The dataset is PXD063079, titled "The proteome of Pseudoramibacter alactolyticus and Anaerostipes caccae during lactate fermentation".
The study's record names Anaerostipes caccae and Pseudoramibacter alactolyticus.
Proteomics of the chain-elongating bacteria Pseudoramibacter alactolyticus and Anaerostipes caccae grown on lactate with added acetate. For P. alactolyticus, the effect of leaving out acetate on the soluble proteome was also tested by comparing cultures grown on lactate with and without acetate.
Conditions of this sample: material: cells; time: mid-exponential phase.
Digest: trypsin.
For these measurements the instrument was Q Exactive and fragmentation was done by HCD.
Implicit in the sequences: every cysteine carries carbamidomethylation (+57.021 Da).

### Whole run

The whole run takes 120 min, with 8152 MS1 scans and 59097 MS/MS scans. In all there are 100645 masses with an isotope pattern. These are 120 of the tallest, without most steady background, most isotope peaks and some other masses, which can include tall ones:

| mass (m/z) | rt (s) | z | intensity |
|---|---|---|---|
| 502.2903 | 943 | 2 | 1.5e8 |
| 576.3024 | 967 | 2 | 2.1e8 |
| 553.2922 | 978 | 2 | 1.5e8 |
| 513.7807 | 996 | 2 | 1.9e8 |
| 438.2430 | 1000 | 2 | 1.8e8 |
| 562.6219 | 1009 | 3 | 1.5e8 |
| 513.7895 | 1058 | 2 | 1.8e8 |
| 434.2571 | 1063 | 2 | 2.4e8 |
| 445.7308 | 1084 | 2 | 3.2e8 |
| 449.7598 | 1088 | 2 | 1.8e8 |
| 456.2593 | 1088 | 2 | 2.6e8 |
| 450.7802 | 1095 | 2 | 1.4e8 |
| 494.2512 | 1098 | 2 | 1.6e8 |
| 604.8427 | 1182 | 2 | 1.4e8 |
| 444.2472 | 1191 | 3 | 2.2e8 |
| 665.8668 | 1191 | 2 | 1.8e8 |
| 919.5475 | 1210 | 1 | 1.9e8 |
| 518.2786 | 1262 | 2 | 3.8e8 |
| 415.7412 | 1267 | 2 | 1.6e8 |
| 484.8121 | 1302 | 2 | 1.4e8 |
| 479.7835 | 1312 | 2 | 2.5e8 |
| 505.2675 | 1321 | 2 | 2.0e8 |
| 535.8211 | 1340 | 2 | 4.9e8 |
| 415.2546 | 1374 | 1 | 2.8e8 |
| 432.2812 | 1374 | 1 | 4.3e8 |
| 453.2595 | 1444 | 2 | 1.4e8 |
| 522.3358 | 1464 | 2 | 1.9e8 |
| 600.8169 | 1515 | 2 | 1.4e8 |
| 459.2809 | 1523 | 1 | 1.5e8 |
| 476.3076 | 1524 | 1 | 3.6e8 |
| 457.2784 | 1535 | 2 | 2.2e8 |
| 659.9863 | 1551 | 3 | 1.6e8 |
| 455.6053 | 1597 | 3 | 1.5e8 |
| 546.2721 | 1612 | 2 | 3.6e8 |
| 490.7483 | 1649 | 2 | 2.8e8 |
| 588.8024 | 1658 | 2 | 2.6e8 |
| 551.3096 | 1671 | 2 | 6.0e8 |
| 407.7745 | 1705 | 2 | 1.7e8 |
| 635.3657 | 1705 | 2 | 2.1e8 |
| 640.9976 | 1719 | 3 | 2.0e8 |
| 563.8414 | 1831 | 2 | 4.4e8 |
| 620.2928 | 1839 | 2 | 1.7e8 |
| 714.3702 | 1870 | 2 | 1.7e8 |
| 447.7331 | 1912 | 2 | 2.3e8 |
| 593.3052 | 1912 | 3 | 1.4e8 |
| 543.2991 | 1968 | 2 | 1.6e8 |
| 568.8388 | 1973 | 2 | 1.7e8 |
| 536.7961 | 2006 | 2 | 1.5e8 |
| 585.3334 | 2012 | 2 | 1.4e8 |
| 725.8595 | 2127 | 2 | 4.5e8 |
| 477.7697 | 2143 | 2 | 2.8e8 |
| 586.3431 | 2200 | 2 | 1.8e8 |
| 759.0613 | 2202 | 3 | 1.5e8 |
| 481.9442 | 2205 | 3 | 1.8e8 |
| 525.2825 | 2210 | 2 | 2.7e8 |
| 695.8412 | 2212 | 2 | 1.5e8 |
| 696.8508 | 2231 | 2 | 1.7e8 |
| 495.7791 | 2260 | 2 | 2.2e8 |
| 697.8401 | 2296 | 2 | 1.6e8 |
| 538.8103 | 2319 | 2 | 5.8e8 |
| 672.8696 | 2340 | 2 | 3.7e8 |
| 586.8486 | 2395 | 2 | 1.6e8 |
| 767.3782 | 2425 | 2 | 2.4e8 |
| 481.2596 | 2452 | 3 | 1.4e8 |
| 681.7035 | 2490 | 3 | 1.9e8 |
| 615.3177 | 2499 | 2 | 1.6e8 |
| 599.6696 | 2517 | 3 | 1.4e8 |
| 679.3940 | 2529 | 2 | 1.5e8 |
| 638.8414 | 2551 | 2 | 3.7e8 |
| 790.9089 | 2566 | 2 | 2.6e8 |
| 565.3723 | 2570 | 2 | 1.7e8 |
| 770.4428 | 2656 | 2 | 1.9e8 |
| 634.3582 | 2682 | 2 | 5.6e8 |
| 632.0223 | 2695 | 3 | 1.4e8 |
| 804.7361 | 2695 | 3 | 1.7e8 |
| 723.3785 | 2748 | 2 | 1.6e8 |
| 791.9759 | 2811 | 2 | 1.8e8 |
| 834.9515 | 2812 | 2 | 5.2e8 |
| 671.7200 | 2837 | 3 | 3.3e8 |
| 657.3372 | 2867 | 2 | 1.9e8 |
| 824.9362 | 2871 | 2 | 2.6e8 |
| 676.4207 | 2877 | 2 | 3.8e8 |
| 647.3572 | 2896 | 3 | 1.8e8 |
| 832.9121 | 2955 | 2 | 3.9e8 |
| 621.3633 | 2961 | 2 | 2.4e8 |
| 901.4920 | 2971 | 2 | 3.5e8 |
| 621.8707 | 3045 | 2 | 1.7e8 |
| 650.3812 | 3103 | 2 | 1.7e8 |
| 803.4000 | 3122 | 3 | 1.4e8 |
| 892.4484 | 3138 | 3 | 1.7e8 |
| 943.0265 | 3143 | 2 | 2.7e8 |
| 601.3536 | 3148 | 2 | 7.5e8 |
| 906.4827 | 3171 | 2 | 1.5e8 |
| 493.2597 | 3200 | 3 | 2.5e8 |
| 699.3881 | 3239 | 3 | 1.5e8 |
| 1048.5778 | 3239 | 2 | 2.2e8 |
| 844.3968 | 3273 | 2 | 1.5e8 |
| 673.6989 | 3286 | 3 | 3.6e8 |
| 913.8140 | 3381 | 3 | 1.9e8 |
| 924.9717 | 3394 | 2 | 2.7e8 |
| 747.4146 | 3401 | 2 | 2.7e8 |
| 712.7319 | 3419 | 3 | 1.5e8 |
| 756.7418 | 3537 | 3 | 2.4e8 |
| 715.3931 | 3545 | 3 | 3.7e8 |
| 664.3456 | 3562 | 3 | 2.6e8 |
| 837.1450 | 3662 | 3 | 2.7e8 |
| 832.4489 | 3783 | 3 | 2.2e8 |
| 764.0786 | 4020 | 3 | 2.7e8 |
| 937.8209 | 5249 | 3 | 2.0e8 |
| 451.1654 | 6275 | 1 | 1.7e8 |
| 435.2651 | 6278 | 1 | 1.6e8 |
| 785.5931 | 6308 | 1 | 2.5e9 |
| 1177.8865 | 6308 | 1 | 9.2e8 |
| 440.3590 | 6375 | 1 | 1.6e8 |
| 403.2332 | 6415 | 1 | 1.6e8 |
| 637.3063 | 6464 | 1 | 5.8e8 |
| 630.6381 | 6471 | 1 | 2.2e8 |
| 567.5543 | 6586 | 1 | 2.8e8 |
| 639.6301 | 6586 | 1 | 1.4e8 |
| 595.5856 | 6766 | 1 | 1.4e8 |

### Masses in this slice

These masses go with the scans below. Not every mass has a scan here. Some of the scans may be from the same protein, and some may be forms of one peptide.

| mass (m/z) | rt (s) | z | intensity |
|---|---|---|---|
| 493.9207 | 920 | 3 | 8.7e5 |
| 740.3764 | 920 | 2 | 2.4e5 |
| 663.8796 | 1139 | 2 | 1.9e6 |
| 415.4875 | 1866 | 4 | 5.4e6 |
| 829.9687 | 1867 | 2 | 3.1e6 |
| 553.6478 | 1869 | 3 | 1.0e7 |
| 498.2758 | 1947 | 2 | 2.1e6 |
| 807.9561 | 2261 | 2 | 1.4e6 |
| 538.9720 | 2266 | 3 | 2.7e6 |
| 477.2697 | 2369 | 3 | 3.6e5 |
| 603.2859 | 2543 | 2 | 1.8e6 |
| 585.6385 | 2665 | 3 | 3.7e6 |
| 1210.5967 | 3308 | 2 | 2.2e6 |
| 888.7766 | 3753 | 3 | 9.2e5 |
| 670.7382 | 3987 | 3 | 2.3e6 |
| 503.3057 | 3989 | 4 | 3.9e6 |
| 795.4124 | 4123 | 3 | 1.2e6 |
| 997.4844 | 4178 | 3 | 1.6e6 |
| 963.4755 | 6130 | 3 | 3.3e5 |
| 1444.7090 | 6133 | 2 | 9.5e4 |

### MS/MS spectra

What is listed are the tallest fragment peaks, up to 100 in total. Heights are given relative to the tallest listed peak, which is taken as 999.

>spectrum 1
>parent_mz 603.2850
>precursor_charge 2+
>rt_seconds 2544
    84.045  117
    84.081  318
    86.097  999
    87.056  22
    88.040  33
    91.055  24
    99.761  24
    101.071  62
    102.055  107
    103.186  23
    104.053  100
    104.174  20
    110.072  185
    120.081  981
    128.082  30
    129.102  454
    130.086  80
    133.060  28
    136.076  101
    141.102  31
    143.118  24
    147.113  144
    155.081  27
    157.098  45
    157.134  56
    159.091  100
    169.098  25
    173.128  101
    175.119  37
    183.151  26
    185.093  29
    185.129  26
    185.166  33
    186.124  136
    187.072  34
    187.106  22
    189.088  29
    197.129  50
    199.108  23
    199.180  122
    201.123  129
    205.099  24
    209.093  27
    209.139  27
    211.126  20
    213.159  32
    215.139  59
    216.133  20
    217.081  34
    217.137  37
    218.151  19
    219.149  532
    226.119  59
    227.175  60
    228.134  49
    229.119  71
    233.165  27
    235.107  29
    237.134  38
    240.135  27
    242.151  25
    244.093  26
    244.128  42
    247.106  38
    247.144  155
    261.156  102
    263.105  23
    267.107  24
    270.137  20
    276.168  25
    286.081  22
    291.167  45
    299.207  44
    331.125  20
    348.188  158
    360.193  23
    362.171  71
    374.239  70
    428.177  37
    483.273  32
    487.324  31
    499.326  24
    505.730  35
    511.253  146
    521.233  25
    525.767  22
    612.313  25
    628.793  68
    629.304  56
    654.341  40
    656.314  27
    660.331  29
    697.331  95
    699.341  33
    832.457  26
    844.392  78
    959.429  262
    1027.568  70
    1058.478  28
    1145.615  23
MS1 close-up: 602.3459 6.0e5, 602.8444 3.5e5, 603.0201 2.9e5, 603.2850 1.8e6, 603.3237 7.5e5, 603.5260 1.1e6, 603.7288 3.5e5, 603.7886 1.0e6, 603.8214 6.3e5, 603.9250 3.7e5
Peptide matches:
- FVDFWYGGSK 99%
From: Transcriptional regulator, BlaI/MecI/CopY family (ANACAC_01590, B0MDE7, Anaerostipes caccae)
Ions assigned:
K-NH3 immonium: 84.081
D immonium: 88.040
F immonium: 120.081
y1-H2O: 129.102
y1-NH3: 130.086
Y immonium: 136.076
y1: 147.113
W immonium: 159.091
y2-H2O: 216.133
a2: 219.149
b2: 247.144
y3: 291.167
y4: 348.188
b3: 362.171
y5: 511.253
y9-NH3²⁺: 521.233
y6: 697.331
y7: 844.392
y8: 959.429
y9: 1058.478

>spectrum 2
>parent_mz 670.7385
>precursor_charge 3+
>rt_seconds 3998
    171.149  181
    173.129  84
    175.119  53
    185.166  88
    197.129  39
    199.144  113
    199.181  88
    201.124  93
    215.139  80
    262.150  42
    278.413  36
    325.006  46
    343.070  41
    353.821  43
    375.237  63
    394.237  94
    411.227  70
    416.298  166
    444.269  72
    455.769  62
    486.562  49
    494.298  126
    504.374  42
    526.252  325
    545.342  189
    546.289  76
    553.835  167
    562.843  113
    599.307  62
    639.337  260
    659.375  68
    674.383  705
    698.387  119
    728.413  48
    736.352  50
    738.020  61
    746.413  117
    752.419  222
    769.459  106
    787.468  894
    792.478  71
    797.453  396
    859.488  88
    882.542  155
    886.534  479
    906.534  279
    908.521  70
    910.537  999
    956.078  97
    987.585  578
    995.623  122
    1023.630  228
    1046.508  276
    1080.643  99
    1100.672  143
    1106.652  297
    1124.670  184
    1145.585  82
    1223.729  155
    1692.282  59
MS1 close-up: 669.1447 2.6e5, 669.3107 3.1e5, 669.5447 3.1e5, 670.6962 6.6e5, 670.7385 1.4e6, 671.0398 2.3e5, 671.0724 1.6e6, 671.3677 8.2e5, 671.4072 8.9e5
Peptide matches:
- VVIDRDVLITVIEELRK 99%
From: ATPase (ANACAC_00347, B0M9X4, Anaerostipes caccae)
Ions assigned:
a2: 171.149
int. TV-CO: 173.129
int. IT-H2O: 197.129
b2: 199.144
int. TV: 201.124
int. IT: 215.139
y6²⁺: 394.237
y3: 416.298
b8²⁺: 455.769
y8²⁺: 494.298
y4: 545.342
b10-H2O²⁺: 553.835
b10²⁺: 562.843
y5: 674.383
b6: 698.387
y6-H2O: 769.459
y6: 787.468
y13²⁺: 792.478
b7: 797.453
a8: 882.542
y7: 886.534
y15²⁺: 906.534
b8: 910.537
y8: 987.585
a9: 995.623
b9: 1023.630
y9: 1100.672
b10-H2O: 1106.652
b10: 1124.670
b11: 1223.729

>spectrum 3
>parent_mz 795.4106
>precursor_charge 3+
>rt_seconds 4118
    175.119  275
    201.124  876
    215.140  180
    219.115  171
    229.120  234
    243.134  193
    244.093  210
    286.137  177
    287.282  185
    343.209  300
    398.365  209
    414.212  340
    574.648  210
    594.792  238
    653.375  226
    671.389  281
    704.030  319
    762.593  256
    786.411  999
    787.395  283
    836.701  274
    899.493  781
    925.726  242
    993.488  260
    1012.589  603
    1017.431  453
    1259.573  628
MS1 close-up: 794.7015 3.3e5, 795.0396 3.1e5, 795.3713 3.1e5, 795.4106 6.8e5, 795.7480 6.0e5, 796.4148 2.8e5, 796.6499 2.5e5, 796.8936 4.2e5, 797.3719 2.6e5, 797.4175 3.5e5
Peptide matches:
- YLHEMIDDIEILIDEAKPAR 99%
From: ATPase (ANACAC_00347, B0M9X4, Anaerostipes caccae)
Ions assigned:
y1: 175.119
int. ID-CO: 201.124
int. IE-CO: 215.140
int. ID: 229.120
int. IE: 243.134
y3: 343.209
b3: 414.212
y6-H2O: 653.375
y6: 671.389
y7: 786.411
b6: 787.395
y8: 899.493
y9: 1012.589
b8: 1017.431
b10: 1259.573

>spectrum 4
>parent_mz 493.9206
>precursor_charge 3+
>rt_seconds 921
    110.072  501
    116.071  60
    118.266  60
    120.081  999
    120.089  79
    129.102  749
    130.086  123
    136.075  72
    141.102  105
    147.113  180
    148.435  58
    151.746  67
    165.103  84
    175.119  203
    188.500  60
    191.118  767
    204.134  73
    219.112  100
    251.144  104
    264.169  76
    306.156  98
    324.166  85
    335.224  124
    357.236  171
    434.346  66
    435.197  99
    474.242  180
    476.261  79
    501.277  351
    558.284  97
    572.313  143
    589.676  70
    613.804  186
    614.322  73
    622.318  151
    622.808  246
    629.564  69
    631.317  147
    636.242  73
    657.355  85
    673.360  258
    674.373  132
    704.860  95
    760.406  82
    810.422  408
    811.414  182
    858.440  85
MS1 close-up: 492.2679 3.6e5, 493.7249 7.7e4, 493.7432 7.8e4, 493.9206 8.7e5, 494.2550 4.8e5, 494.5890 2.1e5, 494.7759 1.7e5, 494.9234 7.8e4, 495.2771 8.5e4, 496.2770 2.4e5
Peptide matches:
- AFQSVHHTAPSAAR 99%
From: Transcriptional regulator, effector binding domain protein (ANACAC_03084, B0MHX2, Anaerostipes caccae)
Ions assigned:
H immonium: 110.072
F immonium: 120.081
y1: 175.119
a2: 191.118
b2: 219.112
y5²⁺: 251.144
int. SVH-H2O: 306.156
int. SVH: 324.166
y9²⁺: 474.242
y5: 501.277
y11-H2O²⁺: 558.284
y6: 572.313
y12-H2O²⁺: 622.318
y12-NH3²⁺: 622.808
y12²⁺: 631.317
y7: 673.360
y13²⁺: 704.860
y8: 810.422

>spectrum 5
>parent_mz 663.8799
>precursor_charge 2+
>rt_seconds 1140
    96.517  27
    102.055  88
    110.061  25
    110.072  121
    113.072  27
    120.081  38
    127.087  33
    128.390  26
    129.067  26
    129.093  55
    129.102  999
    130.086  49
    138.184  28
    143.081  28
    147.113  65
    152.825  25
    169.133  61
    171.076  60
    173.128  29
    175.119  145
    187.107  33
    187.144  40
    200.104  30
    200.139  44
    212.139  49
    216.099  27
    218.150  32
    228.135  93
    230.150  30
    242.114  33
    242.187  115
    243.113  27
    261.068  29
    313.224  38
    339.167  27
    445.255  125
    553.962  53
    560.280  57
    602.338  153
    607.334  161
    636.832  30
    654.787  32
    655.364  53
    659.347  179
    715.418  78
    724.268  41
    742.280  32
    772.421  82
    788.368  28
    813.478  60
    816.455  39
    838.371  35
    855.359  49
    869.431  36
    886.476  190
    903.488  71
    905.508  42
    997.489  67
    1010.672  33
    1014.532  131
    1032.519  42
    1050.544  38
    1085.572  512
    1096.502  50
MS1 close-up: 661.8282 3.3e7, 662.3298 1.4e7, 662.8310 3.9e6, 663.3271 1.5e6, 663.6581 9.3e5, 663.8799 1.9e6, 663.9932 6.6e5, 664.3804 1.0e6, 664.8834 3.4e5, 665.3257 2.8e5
Peptide matches:
- IKAQNIVDQAAR 99%
From: ATPase (ANACAC_00347, B0M9X4, Anaerostipes caccae)
Ions assigned:
y1: 175.119
b2: 242.187
b3: 313.224
y4: 445.255
y5: 560.280
y11²⁺: 607.334
parent-NH3²⁺: 655.364
y6: 659.347
y8: 886.476
y9: 1014.532
y10: 1085.572

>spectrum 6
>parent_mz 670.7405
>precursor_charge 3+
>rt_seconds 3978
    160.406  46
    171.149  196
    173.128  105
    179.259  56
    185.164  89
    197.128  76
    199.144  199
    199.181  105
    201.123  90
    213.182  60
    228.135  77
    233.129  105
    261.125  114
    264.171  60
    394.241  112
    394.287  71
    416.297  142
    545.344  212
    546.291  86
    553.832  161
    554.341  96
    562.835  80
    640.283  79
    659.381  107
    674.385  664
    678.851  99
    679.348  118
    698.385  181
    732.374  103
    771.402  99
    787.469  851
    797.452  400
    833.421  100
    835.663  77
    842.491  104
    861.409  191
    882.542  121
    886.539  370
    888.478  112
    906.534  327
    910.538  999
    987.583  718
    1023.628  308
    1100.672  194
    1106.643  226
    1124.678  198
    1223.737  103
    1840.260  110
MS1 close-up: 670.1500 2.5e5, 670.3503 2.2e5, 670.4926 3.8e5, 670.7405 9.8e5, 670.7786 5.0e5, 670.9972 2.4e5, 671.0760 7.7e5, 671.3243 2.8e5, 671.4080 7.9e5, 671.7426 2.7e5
The same precursor as scan 2 and at about the same time. Recurring here: scan 2's y4, y5, y6, y6²⁺, y7, y8, y9 and y15²⁺.
Peptide matches:
- VVIDRDVLITVIEELRK 99%
From: ATPase (ANACAC_00347, B0M9X4, Anaerostipes caccae)
Ions assigned:
a2: 171.149
int. TV-CO: 173.128
b2: 199.144
int. TV: 201.123
y4-H2O²⁺: 264.171
y6²⁺: 394.241
y3: 416.297
y4: 545.344
b10-H2O²⁺: 553.832
b10²⁺: 562.835
y5: 674.385
b6: 698.385
y6: 787.469
b7: 797.452
a8: 882.542
y7: 886.539
y15²⁺: 906.534
b8: 910.538
y8: 987.583
b9: 1023.628
y9: 1100.672
b10: 1124.678
b11: 1223.737

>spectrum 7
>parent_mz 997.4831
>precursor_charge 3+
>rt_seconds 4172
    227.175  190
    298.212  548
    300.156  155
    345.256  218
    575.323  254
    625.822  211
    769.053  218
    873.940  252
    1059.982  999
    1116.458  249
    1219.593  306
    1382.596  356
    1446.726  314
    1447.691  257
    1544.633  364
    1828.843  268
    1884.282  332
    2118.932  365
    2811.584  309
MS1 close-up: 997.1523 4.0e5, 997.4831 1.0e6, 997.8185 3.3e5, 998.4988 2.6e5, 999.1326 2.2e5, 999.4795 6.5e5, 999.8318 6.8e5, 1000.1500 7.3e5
Peptide matches: no reliable match

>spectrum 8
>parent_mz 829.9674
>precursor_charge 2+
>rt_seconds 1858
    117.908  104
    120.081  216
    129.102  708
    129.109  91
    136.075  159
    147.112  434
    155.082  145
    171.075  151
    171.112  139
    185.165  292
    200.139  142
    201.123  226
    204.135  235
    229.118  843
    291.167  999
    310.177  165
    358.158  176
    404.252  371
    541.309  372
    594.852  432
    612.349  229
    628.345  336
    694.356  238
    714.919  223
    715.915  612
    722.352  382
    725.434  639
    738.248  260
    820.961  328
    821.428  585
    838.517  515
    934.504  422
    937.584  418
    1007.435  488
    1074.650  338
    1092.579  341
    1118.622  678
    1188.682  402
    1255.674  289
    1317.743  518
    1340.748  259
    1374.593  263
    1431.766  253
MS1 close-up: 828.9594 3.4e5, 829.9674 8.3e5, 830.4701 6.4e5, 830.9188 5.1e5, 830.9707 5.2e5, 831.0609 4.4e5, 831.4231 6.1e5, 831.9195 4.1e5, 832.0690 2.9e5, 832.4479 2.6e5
Peptide matches:
- VEIEGGHVILAHISGK 99%
From: Translation initiation factor IF-1 (infA, B0MGW0, Anaerostipes caccae)
Ions assigned:
y1-H2O: 129.102
y1: 147.112
a2: 201.123
y2: 204.135
b2: 229.118
y3: 291.167
y4: 404.252
y5: 541.309
y12²⁺: 594.852
y6: 612.349
b12²⁺: 628.345
a7: 694.356
y14²⁺: 715.915
b7: 722.352
y7: 725.434
parent-H2O²⁺: 820.961
b8: 821.428
y8: 838.517
b9: 934.504
y9: 937.584
y10: 1074.650
b11: 1118.622
y12: 1188.682
b12: 1255.674
y13: 1317.743

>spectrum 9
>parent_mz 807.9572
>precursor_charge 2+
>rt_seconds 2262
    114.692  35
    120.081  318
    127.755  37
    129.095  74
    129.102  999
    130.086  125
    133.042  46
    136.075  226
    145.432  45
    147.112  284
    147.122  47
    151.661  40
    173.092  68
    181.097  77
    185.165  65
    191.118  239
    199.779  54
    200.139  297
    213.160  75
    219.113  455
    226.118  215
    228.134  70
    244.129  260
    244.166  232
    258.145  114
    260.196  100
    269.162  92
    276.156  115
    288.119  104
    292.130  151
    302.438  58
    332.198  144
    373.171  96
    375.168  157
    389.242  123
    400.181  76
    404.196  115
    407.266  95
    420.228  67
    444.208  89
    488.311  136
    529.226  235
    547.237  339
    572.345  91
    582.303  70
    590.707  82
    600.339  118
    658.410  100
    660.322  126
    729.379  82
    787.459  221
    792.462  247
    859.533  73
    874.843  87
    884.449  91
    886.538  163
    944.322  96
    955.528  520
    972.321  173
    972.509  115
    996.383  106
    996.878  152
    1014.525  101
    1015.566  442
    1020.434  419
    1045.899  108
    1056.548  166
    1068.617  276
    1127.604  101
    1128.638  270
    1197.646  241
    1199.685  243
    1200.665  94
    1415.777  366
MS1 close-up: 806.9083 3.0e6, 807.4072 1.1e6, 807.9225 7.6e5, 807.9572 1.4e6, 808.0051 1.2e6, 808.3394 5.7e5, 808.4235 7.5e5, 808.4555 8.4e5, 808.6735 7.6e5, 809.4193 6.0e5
Peptide matches:
- AKSEAIEVEGIVLEK 99%
From: Translation initiation factor IF-1 (infA, B0MGW0, Anaerostipes caccae)
Ions assigned:
y1-H2O: 129.102
y1-NH3: 130.086
y1: 147.112
b2: 200.139
y2-H2O: 258.145
b3-H2O: 269.162
y2: 276.156
int. SEA: 288.119
y3: 389.242
y4: 488.311
a6: 572.345
b6: 600.339
y6: 658.410
b7: 729.379
y7: 787.459
y8: 886.538
b10: 1014.525
y9: 1015.566
b11: 1127.604
y10: 1128.638
y11: 1199.685
y13: 1415.777
Likely also present: SSDKEIYASVQFLK, 2+, precursor 807.93. Ions: y2 260.196, y3 407.266, b5 547.237, b6 660.322, y7 792.462, y8 955.528, y9 1068.617

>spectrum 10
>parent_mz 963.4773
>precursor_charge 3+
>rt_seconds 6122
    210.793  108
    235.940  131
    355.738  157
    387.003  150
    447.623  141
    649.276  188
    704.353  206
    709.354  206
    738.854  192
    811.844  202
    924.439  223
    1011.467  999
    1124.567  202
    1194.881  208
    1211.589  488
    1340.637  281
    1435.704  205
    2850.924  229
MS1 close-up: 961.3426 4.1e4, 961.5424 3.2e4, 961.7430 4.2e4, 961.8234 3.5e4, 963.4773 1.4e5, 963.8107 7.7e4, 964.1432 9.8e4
Peptide matches:
- SLFDQLLSTLDSDIESISTNYEEIR 90%
From: ATPase (ANACAC_00347, B0M9X4, Anaerostipes caccae)
Ions assigned:
b6: 704.353
y5: 709.354
y7: 924.439
y8: 1011.467
y9: 1124.567
y10: 1211.589
y11: 1340.637
b13: 1435.704

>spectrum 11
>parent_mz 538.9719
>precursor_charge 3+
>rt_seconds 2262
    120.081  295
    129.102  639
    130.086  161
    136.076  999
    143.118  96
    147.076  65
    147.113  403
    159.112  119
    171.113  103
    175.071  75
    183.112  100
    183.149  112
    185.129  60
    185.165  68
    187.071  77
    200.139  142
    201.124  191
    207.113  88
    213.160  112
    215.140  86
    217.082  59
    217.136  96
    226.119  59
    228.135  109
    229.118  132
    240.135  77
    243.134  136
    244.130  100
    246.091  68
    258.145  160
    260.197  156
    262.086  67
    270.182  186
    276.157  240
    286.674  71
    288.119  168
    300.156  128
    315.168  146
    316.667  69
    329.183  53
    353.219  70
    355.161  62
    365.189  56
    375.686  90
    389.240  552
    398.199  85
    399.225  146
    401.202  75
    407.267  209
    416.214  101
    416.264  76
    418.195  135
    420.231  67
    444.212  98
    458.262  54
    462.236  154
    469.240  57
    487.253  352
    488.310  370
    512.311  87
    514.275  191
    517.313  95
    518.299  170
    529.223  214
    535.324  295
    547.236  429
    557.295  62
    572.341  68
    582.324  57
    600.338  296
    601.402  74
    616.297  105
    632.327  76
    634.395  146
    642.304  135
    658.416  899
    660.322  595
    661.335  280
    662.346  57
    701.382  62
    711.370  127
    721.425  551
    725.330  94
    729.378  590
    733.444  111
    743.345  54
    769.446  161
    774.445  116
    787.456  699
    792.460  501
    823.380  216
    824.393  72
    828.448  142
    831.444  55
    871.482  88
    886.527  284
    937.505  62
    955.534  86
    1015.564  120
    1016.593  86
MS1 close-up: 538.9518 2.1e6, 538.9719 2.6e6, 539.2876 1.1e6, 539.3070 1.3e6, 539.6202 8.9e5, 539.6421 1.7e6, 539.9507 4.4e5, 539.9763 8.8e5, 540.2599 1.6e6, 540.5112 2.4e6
The same neutral mass as scan 9, at another charge and at about the same time. Shared peaks include scan 9's y1, y2, y3, y4, y6, y7, y8 and y9.
Peptide matches:
- AKSEAIEVEGIVLEK 99%
From: Translation initiation factor IF-1 (infA, B0MGW0, Anaerostipes caccae)
Ions assigned:
y1-H2O: 129.102
y1-NH3: 130.086
y1: 147.113
b2-NH3: 183.112
b2: 200.139
b5²⁺: 244.130
y2-H2O: 258.145
int. GIV: 270.182
y2: 276.157
int. SEA: 288.119
int. EGI: 300.156
b7²⁺: 365.189
y3: 389.240
b4-H2O: 398.199
int. VEGI: 399.225
int. SEAI: 401.202
b4: 416.214
b5-H2O: 469.240
b5: 487.253
y4: 488.310
a6: 572.341
b6-H2O: 582.324
b6: 600.338
y6: 658.416
a7: 701.382
b7-H2O: 711.370
b7: 729.378
y7-H2O: 769.446
y7: 787.456
b8: 828.448
y8: 886.527
y9: 1015.564
Likely also present: SSDKEIYASVQFLK, 3+, precursor 538.95. Ions: b2 175.071, y2 260.197, y3 407.267, b4 418.195, y4 535.324, b5 547.236, y5 634.395, b6 660.322, y6 721.425, y7 792.460, b7 823.380

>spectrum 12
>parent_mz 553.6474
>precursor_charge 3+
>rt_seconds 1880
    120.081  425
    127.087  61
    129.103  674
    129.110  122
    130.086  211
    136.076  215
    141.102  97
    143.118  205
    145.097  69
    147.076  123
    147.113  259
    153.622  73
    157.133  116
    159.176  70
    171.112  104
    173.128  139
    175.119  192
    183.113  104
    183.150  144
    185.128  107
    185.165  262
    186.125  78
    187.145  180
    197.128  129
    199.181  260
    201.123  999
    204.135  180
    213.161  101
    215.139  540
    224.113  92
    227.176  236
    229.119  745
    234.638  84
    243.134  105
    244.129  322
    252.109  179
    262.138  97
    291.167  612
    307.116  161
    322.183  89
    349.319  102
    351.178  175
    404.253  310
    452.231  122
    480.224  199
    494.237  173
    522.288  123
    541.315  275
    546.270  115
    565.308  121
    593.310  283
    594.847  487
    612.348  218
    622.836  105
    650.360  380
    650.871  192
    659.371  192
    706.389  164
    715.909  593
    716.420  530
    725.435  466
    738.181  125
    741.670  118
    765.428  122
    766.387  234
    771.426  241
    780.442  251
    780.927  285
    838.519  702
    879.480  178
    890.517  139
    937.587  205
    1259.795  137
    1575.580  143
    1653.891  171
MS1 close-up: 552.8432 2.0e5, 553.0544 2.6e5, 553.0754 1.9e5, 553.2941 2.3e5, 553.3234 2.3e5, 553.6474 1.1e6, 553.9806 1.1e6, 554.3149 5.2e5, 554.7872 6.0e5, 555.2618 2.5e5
The same neutral mass as scan 8, at another charge and at about the same time. Recurring here: scan 8's y4, y5, y6, y7, y8, y9, y12²⁺ and y14²⁺.
Peptide matches:
- VEIEGGHVILAHISGK 99%
From: Translation initiation factor IF-1 (infA, B0MGW0, Anaerostipes caccae)
Ions assigned:
y1-H2O: 129.103
y1-NH3: 130.086
y1: 147.113
int. LA-CO: 157.133
int. LA: 185.128
int. VI-CO: 185.165
y2-H2O: 186.125
int. IL-CO: 199.181
a2: 201.123
y2: 204.135
int. VI: 213.161
int. EI-CO: 215.139
int. IL: 227.176
b2: 229.119
int. EI: 243.134
int. GGH: 252.109
y3: 291.167
int. GGHV: 351.178
y4: 404.253
y5: 541.315
y12²⁺: 594.847
y6: 612.348
y13-H2O²⁺: 650.360
y13²⁺: 659.371
y14²⁺: 715.909
y7: 725.435
y15-H2O²⁺: 771.426
y15²⁺: 780.442
y8: 838.519
y9: 937.587

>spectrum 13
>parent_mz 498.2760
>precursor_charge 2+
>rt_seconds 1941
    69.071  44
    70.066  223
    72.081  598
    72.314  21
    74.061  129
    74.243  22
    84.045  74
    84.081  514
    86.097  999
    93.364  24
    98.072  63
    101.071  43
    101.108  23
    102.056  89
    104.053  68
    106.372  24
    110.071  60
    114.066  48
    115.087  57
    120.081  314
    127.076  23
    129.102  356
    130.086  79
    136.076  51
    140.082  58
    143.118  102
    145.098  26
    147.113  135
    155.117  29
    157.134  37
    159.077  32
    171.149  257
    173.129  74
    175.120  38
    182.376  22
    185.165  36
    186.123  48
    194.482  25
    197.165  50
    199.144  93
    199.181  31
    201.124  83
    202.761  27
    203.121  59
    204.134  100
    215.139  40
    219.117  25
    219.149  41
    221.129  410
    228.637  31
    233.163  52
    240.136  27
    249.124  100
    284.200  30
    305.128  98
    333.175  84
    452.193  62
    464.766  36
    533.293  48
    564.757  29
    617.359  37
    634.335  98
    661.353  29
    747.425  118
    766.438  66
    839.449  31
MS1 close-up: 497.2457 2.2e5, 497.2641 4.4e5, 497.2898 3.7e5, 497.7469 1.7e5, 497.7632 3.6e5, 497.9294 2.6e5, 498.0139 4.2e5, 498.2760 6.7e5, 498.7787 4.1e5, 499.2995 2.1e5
Peptide matches:
- TFLTSIEGK 99%
From: Transcriptional regulator, BlaI/MecI/CopY family (ANACAC_01590, B0MDE7, Anaerostipes caccae)
Ions assigned:
a1: 74.061
E-H2O immonium: 84.045
K-NH3 immonium: 84.081
L/I immonium: 86.097
K immonium: 101.108
E immonium: 102.056
F immonium: 120.081
y1-H2O: 129.102
y1-NH3: 130.086
y1: 147.113
y2-H2O: 186.123
y2: 204.134
a2: 221.129
b2: 249.124
y3: 333.175
y5: 533.293
y6: 634.335
y7: 747.425

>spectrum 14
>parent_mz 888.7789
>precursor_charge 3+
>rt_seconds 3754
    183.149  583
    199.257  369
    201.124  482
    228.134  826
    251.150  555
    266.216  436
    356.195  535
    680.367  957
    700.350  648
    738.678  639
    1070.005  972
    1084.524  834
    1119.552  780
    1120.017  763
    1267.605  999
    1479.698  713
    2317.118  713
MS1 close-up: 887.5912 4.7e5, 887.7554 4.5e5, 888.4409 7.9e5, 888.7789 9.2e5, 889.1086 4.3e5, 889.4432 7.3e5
Peptide matches:
- LNQAVSYIEEHLTEEIDYGELAK 90%
From: Transcriptional regulator, effector binding domain protein (ANACAC_03084, B0MHX2, Anaerostipes caccae)
Ions assigned:
y2-NH3: 201.124
b2: 228.134
int. HL: 251.150
b3: 356.195
y6: 680.367
y18²⁺: 1070.005
y19²⁺: 1119.552
y11: 1267.605

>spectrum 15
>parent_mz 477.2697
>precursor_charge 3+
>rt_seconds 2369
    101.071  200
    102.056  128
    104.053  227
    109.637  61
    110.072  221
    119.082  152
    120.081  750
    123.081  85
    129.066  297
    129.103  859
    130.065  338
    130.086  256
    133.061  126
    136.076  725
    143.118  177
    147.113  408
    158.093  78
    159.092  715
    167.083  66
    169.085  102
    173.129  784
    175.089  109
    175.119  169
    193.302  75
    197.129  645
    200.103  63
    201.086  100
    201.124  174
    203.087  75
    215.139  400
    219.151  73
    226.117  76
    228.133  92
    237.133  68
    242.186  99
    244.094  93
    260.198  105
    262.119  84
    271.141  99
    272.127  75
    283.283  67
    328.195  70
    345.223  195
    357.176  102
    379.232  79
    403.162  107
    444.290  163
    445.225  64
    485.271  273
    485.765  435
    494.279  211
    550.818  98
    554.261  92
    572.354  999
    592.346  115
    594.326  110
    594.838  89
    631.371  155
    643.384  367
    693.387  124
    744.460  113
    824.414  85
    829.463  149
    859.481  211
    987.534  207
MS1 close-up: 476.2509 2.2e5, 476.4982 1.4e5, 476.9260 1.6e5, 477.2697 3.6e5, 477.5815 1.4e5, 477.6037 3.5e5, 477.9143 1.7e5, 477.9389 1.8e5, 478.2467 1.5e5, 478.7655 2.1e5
Peptide matches:
- EISIQDLQDKLK 99%
From: Transcriptional regulator, BlaI/MecI/CopY family (ANACAC_01590, B0MDE7, Anaerostipes caccae)
Ions assigned:
Q immonium: 101.071
a1: 102.056
y1-H2O: 129.103
y1-NH3: 130.086
y1: 147.113
a2: 215.139
y2-H2O: 242.186
y2: 260.198
int. IQD: 357.176
y8-H2O²⁺: 485.271
y8-NH3²⁺: 485.765
y8²⁺: 494.279
y9²⁺: 550.818
y10²⁺: 594.326
y5: 631.371
y6: 744.460
y7: 859.481
y8: 987.534

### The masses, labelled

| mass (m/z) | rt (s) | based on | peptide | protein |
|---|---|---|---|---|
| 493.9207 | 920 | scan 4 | AFQSVHHTAPSAAR | Transcriptional regulator, effector binding domain protein (B0MHX2) |
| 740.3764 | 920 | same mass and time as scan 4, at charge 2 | AFQSVHHTAPSAAR | Transcriptional regulator, effector binding domain protein (B0MHX2) |
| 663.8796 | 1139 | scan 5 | IKAQNIVDQAAR | ATPase (B0M9X4) |
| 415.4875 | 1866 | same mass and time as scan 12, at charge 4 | VEIEGGHVILAHISGK | infA |
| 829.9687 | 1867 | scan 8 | VEIEGGHVILAHISGK | infA |
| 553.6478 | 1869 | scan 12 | VEIEGGHVILAHISGK | infA |
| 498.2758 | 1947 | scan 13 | TFLTSIEGK | Transcriptional regulator, BlaI/MecI/CopY family (B0MDE7) |
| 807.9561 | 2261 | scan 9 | AKSEAIEVEGIVLEK | infA |
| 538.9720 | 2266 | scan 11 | AKSEAIEVEGIVLEK | infA |
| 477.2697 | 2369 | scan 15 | EISIQDLQDKLK | Transcriptional regulator, BlaI/MecI/CopY family (B0MDE7) |
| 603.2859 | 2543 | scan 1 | FVDFWYGGSK | Transcriptional regulator, BlaI/MecI/CopY family (B0MDE7) |
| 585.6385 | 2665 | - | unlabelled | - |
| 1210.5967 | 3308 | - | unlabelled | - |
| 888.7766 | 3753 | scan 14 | LNQAVSYIEEHLTEEIDYGELAK | Transcriptional regulator, effector binding domain protein (B0MHX2) |
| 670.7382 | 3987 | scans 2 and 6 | VVIDRDVLITVIEELRK | ATPase (B0M9X4) |
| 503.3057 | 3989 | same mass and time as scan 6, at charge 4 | VVIDRDVLITVIEELRK | ATPase (B0M9X4) |
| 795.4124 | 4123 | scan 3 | YLHEMIDDIEILIDEAKPAR | ATPase (B0M9X4) |
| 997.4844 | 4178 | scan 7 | unlabelled | - |
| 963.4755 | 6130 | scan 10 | SLFDQLLSTLDSDIESISTNYEEIR | ATPase (B0M9X4) |
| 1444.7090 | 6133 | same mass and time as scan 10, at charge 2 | SLFDQLLSTLDSDIESISTNYEEIR | ATPase (B0M9X4) |

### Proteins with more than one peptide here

- Scans 1, 13 and 15: 3 peptides of Transcriptional regulator, BlaI/MecI/CopY family (ANACAC_01590, B0MDE7, Anaerostipes caccae). These scans cover residues 23-34, 48-56 and 87-96 of its 125 residues.
- Scans 2, 3, 5, 6 and 10: 4 peptides of ATPase (ANACAC_00347, B0M9X4, Anaerostipes caccae). These scans cover residues 5-24, 30-46, 71-82 and 154-178 of its 201 residues.
- Scans 4 and 14: 2 peptides of Transcriptional regulator, effector binding domain protein (ANACAC_03084, B0MHX2, Anaerostipes caccae). These scans cover residues 7-29 and 91-104 of its 286 residues.
- Scans 8, 9, 11 and 12: 2 peptides of Translation initiation factor IF-1 (infA, B0MGW0, Anaerostipes caccae). These scans cover residues 2-16 and 24-39 of its 72 residues.